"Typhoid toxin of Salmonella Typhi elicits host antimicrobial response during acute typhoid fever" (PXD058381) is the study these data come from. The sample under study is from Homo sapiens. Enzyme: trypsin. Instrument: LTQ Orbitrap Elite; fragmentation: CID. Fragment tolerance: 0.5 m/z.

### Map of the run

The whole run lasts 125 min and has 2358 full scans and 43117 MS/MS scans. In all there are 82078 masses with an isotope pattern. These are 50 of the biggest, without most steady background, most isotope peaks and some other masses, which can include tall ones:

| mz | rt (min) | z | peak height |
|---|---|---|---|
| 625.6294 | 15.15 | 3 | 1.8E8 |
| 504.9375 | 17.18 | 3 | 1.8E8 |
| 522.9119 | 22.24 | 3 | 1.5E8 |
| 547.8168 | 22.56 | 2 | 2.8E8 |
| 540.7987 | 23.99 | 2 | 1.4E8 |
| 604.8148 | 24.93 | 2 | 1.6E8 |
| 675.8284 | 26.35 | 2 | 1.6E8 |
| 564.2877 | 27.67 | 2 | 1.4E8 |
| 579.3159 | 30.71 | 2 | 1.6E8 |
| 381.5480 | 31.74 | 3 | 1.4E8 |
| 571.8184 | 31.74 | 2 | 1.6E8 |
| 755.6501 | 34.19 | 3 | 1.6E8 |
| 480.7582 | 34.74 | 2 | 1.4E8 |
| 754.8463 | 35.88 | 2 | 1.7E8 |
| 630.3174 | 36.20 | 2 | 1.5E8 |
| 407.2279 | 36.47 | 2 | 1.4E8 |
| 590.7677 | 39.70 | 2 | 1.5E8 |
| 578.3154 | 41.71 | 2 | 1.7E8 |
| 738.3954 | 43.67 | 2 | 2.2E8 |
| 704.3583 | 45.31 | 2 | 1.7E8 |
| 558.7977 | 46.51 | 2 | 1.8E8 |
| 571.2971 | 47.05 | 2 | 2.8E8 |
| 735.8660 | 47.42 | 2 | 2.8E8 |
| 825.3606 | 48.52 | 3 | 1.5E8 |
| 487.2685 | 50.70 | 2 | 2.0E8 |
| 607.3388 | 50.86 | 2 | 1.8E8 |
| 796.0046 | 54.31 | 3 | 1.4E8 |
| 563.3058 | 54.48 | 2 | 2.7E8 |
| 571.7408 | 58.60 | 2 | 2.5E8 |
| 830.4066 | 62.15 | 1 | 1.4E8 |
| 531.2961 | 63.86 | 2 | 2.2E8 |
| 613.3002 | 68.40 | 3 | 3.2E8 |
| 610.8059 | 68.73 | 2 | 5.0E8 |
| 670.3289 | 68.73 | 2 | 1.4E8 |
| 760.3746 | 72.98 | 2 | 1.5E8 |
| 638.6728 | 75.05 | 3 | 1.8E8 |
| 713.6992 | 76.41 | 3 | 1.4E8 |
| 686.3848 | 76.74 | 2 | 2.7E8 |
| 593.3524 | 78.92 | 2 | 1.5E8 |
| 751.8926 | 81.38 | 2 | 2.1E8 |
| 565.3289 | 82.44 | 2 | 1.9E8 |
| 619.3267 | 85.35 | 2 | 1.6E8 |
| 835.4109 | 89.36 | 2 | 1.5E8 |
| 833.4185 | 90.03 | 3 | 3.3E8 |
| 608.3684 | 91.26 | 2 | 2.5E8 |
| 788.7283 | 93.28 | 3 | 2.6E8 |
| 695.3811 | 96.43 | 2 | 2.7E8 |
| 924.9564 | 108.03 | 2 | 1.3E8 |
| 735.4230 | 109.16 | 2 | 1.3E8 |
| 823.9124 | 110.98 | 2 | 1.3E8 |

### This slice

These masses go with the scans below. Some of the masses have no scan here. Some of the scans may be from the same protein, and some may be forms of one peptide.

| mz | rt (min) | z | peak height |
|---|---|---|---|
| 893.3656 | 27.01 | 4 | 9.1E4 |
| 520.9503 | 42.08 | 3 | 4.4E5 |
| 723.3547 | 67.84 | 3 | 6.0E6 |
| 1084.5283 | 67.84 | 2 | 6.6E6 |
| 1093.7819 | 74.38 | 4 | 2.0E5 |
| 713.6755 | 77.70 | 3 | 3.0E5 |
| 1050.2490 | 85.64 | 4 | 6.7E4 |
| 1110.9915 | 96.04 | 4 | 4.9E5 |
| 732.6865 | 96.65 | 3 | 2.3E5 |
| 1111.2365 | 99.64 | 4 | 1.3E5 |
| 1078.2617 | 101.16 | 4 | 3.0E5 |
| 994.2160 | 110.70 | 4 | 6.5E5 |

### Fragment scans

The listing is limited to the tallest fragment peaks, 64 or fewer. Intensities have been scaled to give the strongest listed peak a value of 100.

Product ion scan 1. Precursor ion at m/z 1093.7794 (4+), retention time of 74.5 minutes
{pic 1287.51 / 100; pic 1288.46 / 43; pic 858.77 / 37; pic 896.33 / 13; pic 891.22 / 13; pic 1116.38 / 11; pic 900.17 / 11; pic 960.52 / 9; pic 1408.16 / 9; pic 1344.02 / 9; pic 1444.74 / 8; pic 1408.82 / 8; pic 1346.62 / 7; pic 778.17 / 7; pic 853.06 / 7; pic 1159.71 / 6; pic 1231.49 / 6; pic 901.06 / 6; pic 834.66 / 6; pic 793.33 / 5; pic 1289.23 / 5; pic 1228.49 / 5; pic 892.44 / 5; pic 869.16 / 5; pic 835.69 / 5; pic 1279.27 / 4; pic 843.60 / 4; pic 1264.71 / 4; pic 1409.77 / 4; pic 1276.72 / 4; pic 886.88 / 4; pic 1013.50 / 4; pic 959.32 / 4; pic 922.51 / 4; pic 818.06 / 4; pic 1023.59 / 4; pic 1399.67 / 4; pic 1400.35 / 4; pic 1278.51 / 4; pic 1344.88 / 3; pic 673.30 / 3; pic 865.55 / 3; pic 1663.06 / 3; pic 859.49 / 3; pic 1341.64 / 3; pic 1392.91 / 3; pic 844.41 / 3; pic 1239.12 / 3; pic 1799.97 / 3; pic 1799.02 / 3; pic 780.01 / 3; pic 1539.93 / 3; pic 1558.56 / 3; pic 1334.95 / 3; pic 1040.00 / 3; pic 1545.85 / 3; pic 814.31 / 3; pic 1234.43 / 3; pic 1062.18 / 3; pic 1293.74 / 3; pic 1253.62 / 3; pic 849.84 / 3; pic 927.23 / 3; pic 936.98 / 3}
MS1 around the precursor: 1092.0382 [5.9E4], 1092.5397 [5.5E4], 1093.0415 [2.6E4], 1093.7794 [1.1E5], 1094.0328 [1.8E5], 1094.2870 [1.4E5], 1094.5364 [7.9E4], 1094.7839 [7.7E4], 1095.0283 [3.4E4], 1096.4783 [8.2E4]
Likeliest peptide: TPFVTHPGYDTGNGIQLPGTSGQ[Deamidated]QPSVGQQMIFEEHGFRR
Conf.: less likely
Close rivals: TPFVTHPGYDTGNGIQLPGTSGQQPSVGQQMIFEEHGFRR picked at isotope +1 (less likely); TPFVTHPGYDTGNGIQLPGTSGQQ[Deamidated]PSVGQQMIFEEHGFRR (less likely); TPFVTHPGYDTGN[Deamidated]GIQLPGTSGQQPSVGQQMIFEEHGFRR (less likely)
From: Fibronectin (FN1, P02751), if the peptide is right
Matched peaks under the best match: y23^3 at 858.77, b17^2 at 900.17, y19^2 at 1116.38, y22^2 at 1239.12, y23^2 at 1287.51, y24^2 at 1344.02, y25^2 at 1408.16, b14 at 1444.74, b17 at 1799.02, b17 M+1 at 1799.97

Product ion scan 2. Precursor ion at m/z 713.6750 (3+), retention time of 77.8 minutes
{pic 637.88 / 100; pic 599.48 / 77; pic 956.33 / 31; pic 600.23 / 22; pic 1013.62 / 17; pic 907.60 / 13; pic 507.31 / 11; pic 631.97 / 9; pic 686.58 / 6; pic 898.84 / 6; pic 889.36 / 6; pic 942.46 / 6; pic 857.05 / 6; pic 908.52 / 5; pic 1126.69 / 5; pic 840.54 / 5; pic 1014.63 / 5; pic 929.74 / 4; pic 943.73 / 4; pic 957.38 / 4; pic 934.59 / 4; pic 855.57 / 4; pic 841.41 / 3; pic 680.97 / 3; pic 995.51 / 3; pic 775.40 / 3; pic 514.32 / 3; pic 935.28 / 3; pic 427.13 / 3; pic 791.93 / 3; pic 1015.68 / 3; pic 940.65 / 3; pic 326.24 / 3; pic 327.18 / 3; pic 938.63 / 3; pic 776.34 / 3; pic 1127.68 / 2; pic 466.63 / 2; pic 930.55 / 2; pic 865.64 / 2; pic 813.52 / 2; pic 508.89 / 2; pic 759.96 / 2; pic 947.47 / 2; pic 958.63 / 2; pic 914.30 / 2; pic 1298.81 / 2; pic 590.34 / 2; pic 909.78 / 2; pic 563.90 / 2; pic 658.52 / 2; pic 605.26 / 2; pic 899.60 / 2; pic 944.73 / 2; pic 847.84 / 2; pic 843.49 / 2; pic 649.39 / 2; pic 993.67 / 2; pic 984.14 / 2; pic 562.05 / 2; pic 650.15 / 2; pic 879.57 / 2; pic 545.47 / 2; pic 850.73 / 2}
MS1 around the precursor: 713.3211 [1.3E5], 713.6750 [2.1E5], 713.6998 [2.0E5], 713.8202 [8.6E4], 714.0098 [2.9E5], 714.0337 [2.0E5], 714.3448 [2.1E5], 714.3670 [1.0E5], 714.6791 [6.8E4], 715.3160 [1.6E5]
Likeliest peptide: IFFHLNAVALGDGGHYTC[Trioxidation]R
Conf.: highly likely
From: Alpha-1B-glycoprotein (A1BG, P04217)
Matched peaks: y2 at 326.24, y3 at 427.13, y9^2 or b9^2 at 507.31, y11^2 at 599.48, b15^2 at 775.40, b16^2 at 857.05, b17^2 at 907.60, b8 at 942.46, y8 at 956.33, y8 M+1 at 957.38, b9 or y18^2 at 1013.62, b12 at 1298.81

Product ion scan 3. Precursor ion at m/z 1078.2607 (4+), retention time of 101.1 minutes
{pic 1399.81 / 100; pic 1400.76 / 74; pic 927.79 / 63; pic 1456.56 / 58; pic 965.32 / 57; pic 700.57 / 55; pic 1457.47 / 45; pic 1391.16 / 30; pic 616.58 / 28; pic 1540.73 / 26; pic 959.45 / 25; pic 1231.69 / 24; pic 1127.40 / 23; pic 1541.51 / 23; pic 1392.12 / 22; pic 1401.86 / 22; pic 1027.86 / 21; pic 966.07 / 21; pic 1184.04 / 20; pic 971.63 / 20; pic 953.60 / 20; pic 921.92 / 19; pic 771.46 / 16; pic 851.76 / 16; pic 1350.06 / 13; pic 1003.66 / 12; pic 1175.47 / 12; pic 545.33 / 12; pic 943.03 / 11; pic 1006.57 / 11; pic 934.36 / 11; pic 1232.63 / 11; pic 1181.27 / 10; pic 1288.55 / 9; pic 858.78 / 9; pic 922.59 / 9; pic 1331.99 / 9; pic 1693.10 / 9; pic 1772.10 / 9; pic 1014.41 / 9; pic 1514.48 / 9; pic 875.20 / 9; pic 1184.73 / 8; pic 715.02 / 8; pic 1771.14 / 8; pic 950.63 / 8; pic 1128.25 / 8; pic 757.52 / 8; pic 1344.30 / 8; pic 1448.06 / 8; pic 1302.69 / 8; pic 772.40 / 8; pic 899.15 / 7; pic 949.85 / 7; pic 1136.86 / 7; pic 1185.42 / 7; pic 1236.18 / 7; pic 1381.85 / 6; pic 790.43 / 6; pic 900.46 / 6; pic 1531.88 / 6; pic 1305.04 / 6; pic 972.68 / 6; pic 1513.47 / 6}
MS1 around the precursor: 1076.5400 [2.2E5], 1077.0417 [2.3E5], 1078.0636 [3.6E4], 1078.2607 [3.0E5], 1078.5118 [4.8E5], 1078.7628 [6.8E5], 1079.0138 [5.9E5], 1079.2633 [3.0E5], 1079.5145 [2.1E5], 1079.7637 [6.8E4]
Likeliest peptide: YRLHDNQNGWSGDSAPVELILSDETLPAPEFSPEPESGR
Conf.: highly likely
From: Alpha-1B-glycoprotein (A1BG, P04217)
Matched peaks: y5 at 545.33, y11^2 at 616.58, y13^2 at 700.57, b12^2 at 715.02, y7 at 771.46, y7 M+1 at 772.40, b15^2 at 851.76, b7 or b25-18^3 at 927.79, b17^2 at 949.85, b26^3 at 971.63, b27^3 at 1003.66, b18^2 at 1014.41, b20^2 at 1127.40, b21^2 at 1184.04, y11 at 1231.69, y11 M+1 at 1232.63, b35^3 at 1288.55, y12 at 1302.69, y13-18 at 1381.85, y13 at 1399.81, y13 M+1 at 1400.76, b26^2 at 1456.56, b28^2 at 1540.73

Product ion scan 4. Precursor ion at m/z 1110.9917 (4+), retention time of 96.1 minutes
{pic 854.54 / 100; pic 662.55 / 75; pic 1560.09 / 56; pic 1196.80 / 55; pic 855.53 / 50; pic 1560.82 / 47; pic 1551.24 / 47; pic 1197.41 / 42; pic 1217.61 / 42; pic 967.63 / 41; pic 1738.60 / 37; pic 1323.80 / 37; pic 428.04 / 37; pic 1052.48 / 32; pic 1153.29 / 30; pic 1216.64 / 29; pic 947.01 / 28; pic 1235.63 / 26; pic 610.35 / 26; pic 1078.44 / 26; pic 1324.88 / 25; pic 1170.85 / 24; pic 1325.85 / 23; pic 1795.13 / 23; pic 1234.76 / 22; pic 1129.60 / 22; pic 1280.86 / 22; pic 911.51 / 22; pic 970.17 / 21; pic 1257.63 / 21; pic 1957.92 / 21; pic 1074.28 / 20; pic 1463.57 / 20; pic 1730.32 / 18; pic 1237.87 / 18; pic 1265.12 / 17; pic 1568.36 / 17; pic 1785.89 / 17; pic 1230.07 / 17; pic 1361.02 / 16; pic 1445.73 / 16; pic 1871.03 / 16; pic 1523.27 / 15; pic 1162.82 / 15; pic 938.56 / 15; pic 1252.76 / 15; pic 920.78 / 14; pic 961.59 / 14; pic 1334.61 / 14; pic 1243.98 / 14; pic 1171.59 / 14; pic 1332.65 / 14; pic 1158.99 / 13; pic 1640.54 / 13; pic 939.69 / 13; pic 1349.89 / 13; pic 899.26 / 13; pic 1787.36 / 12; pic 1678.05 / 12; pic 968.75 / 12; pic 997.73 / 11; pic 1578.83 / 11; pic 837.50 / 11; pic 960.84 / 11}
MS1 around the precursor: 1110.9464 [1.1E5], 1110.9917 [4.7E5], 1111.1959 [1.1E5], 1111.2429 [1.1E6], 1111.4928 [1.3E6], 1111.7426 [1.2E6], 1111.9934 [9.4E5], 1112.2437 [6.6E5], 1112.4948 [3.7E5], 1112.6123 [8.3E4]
Likeliest peptide: QMLC[Carbamidomethyl]TC[Carbamidomethyl]LGNGVSC[Carbamidomethyl]QETAVTQTYGGNSNGEPC[Carbamidomethyl]VLPFTYNGR
Conf.: highly likely
From: Fibronectin (FN1, P02751)
Matched peaks: y7^2 at 428.04, y5 at 610.35, y11^2 at 662.55, y7-17 at 837.50, y7 at 854.54, y7 M+1 at 855.53, y8 at 967.63, y8 M+1 at 968.75, y18^2 at 970.17, b9 at 1078.44, b21^2 at 1170.85, y22^2 or b11-18 at 1216.64, b11-17 at 1217.61, b11 at 1234.76, b23^2 at 1280.86, y11 at 1323.80, y11 M+1 at 1324.88, b13-18 at 1463.57, b29^2 at 1560.09, y28^2 at 1560.82, b36-18^2 at 1957.92

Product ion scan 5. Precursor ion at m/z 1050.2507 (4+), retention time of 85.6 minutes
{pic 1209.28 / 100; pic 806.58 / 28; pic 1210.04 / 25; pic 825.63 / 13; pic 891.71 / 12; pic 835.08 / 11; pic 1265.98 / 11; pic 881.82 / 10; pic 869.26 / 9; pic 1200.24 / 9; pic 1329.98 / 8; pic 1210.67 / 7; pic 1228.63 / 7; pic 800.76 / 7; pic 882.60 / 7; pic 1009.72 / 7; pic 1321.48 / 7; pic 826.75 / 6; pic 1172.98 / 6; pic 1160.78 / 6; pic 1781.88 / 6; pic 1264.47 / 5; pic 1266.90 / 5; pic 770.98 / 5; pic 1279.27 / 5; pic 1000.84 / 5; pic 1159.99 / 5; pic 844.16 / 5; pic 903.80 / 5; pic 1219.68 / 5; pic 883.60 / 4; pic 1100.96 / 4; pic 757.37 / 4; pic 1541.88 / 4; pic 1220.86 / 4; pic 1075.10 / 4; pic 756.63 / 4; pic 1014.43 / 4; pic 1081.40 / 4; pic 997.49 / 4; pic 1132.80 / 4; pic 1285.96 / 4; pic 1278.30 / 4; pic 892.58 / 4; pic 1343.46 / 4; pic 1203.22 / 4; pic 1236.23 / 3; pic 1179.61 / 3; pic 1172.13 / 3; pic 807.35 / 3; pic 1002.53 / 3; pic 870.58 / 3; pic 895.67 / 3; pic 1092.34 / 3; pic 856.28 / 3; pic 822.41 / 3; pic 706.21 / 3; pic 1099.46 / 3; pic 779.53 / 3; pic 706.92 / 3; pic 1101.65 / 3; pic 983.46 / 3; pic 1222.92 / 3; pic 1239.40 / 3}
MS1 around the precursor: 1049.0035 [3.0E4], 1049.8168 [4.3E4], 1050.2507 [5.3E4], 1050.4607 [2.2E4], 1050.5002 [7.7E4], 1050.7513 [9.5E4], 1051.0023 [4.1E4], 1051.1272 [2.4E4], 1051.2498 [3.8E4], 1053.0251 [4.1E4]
Likeliest peptide: TPFVTHPGYDTGN[Ammonia-loss]GIQLPGTSGQQPSVGQQMIFEEHGFR
Conf.: less likely
Close rivals: TPFVTHPGYDTGNGIQ[Ammonia-loss]LPGTSGQQPSVGQQMIFEEHGFR (less likely)
Localization is not certain.
From: Fibronectin (FN1, P02751), if the peptide is right
Matched peaks under the best match: y6-17 at 757.37, y22^3 at 806.58, b16^2 at 835.08, y15^2 at 881.82, b17^2 at 891.71, y21^2 at 1160.78, y22-18^2 at 1200.24, y22^2 at 1209.28, y23^2 at 1265.98, y24^2 at 1329.98, b17 at 1781.88

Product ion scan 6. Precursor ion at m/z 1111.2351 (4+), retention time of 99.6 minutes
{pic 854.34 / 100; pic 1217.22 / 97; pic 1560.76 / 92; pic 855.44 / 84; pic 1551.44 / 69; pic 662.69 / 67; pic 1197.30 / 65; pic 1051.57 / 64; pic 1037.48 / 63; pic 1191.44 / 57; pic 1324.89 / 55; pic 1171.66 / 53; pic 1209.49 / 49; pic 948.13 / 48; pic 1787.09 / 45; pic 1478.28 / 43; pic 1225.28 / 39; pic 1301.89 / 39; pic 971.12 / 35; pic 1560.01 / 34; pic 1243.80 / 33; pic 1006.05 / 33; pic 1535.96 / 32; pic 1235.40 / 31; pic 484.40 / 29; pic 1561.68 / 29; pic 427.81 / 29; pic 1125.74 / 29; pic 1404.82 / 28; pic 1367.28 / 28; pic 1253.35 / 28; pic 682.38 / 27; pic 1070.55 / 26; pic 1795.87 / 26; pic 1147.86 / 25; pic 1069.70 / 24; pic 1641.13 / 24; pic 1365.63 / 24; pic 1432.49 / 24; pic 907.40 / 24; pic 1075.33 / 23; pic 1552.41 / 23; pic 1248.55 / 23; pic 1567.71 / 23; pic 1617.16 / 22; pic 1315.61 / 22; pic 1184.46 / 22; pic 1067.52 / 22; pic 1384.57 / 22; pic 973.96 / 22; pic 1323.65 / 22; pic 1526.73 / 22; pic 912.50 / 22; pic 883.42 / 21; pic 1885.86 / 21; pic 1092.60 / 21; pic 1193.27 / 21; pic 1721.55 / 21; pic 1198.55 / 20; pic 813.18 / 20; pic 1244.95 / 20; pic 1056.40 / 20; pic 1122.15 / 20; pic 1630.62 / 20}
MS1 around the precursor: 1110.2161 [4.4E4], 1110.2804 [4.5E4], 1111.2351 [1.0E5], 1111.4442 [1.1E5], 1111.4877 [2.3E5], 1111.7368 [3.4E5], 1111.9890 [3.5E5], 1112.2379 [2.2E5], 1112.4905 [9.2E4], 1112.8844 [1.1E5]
Compared with scan 4, the neutral mass is about 0.97 Da heavier. Shared peaks include that scan's b29^2, y7, y7^2, y11 and y28^2.
Likeliest peptide: QMLC[Carbamidomethyl]TC[Carbamidomethyl]LGN[Deamidated]GVSC[Carbamidomethyl]QETAVTQTYGGNSNGEPC[Carbamidomethyl]VLPFTYNGR
Conf.: more likely than not
Close rivals: Q[Deamidated]MLC[Carbamidomethyl]TC[Carbamidomethyl]LGNGVSC[Carbamidomethyl]QETAVTQTYGGNSNGEPC[Carbamidomethyl]VLPFTYNGR (less likely); QMLC[Carbamidomethyl]TC[Carbamidomethyl]LGNGVSC[Carbamidomethyl]QETAVTQTYGGNSNGEPC[Carbamidomethyl]VLPFTYN[Deamidated]GR (less likely)
Localization is not certain.
From: Fibronectin (FN1, P02751), if the peptide is right
Matched peaks under the best match: y7^2 at 427.81, y8^2 at 484.40, y7 at 854.34, b7 at 907.40, b18^2 at 1006.05, y19^2 at 1051.57, b11 at 1235.40, b22-18^2 at 1243.80, y24^2 at 1301.89, y11 at 1323.65, b29-18^2 at 1551.44, b29^2 at 1560.01, y28^2 at 1560.76, b15-18 at 1721.55

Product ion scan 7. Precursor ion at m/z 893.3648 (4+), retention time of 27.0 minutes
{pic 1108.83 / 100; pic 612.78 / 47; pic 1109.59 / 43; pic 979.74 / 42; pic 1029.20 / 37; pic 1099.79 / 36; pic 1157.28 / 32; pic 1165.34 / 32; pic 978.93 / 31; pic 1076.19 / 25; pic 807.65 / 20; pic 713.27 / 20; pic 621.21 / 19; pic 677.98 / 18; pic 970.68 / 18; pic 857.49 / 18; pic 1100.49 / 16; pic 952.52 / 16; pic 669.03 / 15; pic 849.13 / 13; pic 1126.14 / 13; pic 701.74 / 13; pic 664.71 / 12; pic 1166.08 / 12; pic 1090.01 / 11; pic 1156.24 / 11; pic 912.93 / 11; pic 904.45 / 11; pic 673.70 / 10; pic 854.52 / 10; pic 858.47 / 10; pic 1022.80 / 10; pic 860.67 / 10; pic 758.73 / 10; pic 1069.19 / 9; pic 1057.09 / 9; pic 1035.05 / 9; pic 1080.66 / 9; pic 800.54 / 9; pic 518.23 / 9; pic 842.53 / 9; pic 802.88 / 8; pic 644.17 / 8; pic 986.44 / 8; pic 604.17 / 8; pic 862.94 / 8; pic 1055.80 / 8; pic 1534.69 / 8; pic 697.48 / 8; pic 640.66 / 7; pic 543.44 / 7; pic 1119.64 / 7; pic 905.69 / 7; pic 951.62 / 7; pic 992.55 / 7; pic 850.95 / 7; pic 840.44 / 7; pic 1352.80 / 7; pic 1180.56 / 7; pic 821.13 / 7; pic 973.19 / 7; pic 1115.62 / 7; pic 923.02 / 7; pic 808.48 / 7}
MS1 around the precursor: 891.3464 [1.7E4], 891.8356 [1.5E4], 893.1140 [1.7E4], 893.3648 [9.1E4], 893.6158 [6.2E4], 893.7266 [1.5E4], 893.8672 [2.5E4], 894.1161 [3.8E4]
Likeliest peptide: NC[Carbamidomethyl]ETHKDDQLIC[Carbamidomethyl]VNEN[Deamidated]GGC[Carbamidomethyl]EQYC[Carbamidomethyl]SDHTGTK
Conf.: about even
Close rivals: NC[Carbamidomethyl]ETHKDDQLIC[Carbamidomethyl]VN[Deamidated]ENGGC[Carbamidomethyl]EQYC[Carbamidomethyl]SDHTGTK (less likely); NC[Carbamidomethyl]ETHKDDQLIC[Carbamidomethyl]VNENGGC[Carbamidomethyl]EQYC[Carbamidomethyl]SDHTGTK picked at isotope +1 (less likely)
From: Coagulation factor VII (F7, P08709), if the peptide is right
Matched peaks under the best match: y5 at 543.44, b10^2 at 621.21, b11^2 at 677.98, y14^2 at 800.54, b13^2 at 807.65, y17^2 at 979.74, b16^2 at 986.44, y26^3 at 1022.80, y18^2 at 1029.20, y28^3 at 1099.79, y19^2 at 1108.83, y20^2 at 1165.34

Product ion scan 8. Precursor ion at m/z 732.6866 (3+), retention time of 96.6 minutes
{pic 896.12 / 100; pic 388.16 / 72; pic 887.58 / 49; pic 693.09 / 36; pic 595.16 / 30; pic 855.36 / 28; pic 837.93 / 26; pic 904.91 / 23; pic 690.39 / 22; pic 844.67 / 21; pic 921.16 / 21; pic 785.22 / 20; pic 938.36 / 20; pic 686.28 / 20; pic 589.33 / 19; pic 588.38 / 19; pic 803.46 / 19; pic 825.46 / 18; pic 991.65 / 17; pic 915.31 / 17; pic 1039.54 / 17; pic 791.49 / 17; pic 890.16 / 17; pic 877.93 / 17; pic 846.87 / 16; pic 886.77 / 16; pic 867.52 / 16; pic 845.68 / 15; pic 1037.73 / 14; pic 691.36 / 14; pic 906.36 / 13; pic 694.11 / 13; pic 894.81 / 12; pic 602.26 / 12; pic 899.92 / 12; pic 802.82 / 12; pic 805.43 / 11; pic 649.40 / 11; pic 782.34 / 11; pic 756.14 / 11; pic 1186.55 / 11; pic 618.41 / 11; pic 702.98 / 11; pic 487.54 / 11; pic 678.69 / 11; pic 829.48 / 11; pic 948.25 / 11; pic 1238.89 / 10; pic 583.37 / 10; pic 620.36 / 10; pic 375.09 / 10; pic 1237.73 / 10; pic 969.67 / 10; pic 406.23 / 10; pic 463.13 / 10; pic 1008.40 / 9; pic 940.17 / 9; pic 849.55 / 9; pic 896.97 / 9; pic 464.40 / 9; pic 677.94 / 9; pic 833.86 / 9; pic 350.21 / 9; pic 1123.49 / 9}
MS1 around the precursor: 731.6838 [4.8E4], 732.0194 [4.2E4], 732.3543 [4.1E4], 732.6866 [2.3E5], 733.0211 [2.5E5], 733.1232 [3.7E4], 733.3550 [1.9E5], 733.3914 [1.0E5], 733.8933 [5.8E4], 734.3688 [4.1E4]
Likeliest peptide: [Formyl]-ITYGETGGNSPVQEFTVPGSK
Conf.: about even
From: Fibronectin (FN1, P02751), if the peptide is right
Matched peaks: y4 at 388.16, b3 at 406.23, b4 at 463.13, y6 at 588.38, b6 at 693.09, b6 M+1 at 694.11, y16^2 at 802.82, b16^2 at 855.36, y17^2 at 867.52, y18^2 at 896.12, b17^2 at 904.91, b9 at 921.16, b10 at 1008.40

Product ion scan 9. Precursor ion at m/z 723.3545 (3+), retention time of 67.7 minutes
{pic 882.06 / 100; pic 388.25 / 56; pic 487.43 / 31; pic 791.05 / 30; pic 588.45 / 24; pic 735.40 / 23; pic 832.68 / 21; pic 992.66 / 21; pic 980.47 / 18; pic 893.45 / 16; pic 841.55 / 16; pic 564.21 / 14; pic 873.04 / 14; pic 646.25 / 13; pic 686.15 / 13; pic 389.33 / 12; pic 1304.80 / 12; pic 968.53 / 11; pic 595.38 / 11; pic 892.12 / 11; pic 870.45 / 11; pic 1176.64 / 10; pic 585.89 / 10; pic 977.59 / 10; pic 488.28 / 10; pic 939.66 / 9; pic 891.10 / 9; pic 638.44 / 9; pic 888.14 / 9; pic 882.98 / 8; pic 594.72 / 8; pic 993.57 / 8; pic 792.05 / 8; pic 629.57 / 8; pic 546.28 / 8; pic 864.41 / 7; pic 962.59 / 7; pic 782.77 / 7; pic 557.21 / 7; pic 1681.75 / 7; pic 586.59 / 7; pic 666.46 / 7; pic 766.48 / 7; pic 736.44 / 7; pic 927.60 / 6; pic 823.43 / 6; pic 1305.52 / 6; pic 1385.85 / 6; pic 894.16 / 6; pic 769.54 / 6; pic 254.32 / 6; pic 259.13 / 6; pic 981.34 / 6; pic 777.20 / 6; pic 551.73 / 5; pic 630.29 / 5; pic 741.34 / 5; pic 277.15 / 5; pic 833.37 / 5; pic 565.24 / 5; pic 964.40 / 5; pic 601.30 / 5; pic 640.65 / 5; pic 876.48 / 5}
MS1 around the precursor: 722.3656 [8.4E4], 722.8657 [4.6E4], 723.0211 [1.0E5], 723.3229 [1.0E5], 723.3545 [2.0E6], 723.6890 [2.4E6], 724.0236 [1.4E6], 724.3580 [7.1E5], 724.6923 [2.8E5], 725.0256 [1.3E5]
Likeliest peptide: ITYGETGGNSPVQEFTVPGSK
Conf.: almost certain
From: Fibronectin (FN1, P02751)
Matched peaks: y4 at 388.25, y4 M+1 at 389.33, y5 at 487.43, y5 M+1 at 488.28, b5 at 564.21, b5 M+1 at 565.24, y11-18^2 at 585.89, y6 at 588.45, y11^2 at 594.72, y12-18^2 at 629.57, y12^2 at 638.44, y7 at 735.40, y7 M+1 at 736.44, b15^2 at 791.05, b16-18^2 at 832.68, b16^2 at 841.55, y8 at 864.41, b9-17 at 876.48, b17-18^2 at 882.06, b17^2 at 891.10, b9 at 893.45, b18^2 at 939.66, b10-18 at 962.59, y19^2 at 977.59, b10 at 980.47, b10 M+1 at 981.34, y9 at 992.66, y9 M+1 at 993.57, b12 at 1176.64, b13 at 1304.80, b16 at 1681.75

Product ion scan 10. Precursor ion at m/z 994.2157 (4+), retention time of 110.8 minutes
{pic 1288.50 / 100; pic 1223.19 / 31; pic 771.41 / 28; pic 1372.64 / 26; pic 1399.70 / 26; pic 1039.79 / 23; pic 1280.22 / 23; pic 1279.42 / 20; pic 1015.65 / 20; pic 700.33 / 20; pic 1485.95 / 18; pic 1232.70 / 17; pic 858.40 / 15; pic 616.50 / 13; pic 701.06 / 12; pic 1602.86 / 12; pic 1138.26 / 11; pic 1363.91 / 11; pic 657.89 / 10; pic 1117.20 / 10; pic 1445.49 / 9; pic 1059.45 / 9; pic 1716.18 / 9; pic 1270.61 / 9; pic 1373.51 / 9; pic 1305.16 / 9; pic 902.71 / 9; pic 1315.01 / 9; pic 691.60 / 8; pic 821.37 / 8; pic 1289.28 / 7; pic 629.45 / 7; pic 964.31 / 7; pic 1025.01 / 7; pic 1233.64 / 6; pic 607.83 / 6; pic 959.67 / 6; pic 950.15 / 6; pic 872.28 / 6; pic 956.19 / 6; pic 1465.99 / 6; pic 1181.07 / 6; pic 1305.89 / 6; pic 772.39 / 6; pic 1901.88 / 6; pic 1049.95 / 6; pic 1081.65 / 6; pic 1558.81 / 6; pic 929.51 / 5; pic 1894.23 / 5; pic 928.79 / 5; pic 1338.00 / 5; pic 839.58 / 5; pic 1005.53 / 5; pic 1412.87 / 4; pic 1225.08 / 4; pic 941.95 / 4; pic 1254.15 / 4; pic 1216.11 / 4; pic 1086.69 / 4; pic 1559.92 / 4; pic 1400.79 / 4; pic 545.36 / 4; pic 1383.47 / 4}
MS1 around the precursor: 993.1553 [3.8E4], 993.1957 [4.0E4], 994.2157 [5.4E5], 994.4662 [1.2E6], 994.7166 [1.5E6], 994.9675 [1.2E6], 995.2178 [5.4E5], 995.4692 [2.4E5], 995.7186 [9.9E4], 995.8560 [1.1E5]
Likeliest peptide: LHDNQN[Ammonia-loss]GWSGDSAPVELILSDETLPAPEFSPEPESGR
Conf.: less likely
Close rivals: LHDN[Ammonia-loss]QNGWSGDSAPVELILSDETLPAPEFSPEPESGR (less likely); LHDNQ[Ammonia-loss]NGWSGDSAPVELILSDETLPAPEFSPEPESGR (less likely)
Localization is not certain.
From: Alpha-1B-glycoprotein (A1BG, P04217), if the peptide is right
Matched peaks under the best match: y5 at 545.36, y11^2 at 616.50, y13^2 at 700.33, y7 at 771.41, y7 M+1 at 772.39, y8 at 858.40, b17^2 at 902.71, y17^2 at 929.51, b18-18^2 at 950.15, y9 at 1005.53, b19^2 at 1015.65, b20^2 at 1059.45, b22^2 at 1181.07, b24-18^2 at 1279.42, b24^2 at 1288.50, y24^2 at 1305.16, b26^2 at 1372.64, y13 at 1399.70, y13 M+1 at 1400.79, b14-17 at 1445.49, b29^2 at 1558.81

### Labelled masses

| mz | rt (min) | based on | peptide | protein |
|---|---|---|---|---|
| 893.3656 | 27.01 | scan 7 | NC[Carbamidomethyl]ETHKDDQLIC[Carbamidomethyl]VNEN[Deamidated]GGC[Carbamidomethyl]EQYC[Carbamidomethyl]SDHTGTK (uncertain) | F7, if the peptide is right |
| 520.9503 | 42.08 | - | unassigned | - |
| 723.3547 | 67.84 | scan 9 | ITYGETGGNSPVQEFTVPGSK | FN1 |
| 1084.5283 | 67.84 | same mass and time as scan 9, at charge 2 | ITYGETGGNSPVQEFTVPGSK | FN1 |
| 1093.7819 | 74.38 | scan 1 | TPFVTHPGYDTGNGIQLPGTSGQ[Deamidated]QPSVGQQMIFEEHGFRR (only a guess) | FN1, if the peptide is right |
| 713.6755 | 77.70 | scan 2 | IFFHLNAVALGDGGHYTC[Trioxidation]R | A1BG |
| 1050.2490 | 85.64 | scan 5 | TPFVTHPGYDTGN[Ammonia-loss]GIQLPGTSGQQPSVGQQMIFEEHGFR (only a guess) | FN1, if the peptide is right |
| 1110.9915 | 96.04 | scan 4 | QMLC[Carbamidomethyl]TC[Carbamidomethyl]LGNGVSC[Carbamidomethyl]QETAVTQTYGGNSNGEPC[Carbamidomethyl]VLPFTYNGR | FN1 |
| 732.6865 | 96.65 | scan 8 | [Formyl]-ITYGETGGNSPVQEFTVPGSK (only a guess) | FN1, if the peptide is right |
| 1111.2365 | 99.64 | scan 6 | QMLC[Carbamidomethyl]TC[Carbamidomethyl]LGN[Deamidated]GVSC[Carbamidomethyl]QETAVTQTYGGNSNGEPC[Carbamidomethyl]VLPFTYNGR (uncertain) | FN1, if the peptide is right |
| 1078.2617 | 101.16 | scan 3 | YRLHDNQNGWSGDSAPVELILSDETLPAPEFSPEPESGR | A1BG |
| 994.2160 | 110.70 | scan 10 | LHDNQN[Ammonia-loss]GWSGDSAPVELILSDETLPAPEFSPEPESGR (only a guess) | A1BG, if the peptide is right |

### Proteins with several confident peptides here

- Scans 2 and 3: 2 peptides of Alpha-1B-glycoprotein (A1BG, P04217). These scans cover residues 262-319 of its 495 residues. Scan 10 may belong here too.
- Scans 4 and 9: 2 peptides of Fibronectin (FN1, P02751). These scans cover residues 330-369 and 1571-1591 of its 2477 residues. Scans 1, 5, 6 and 8 may belong here too.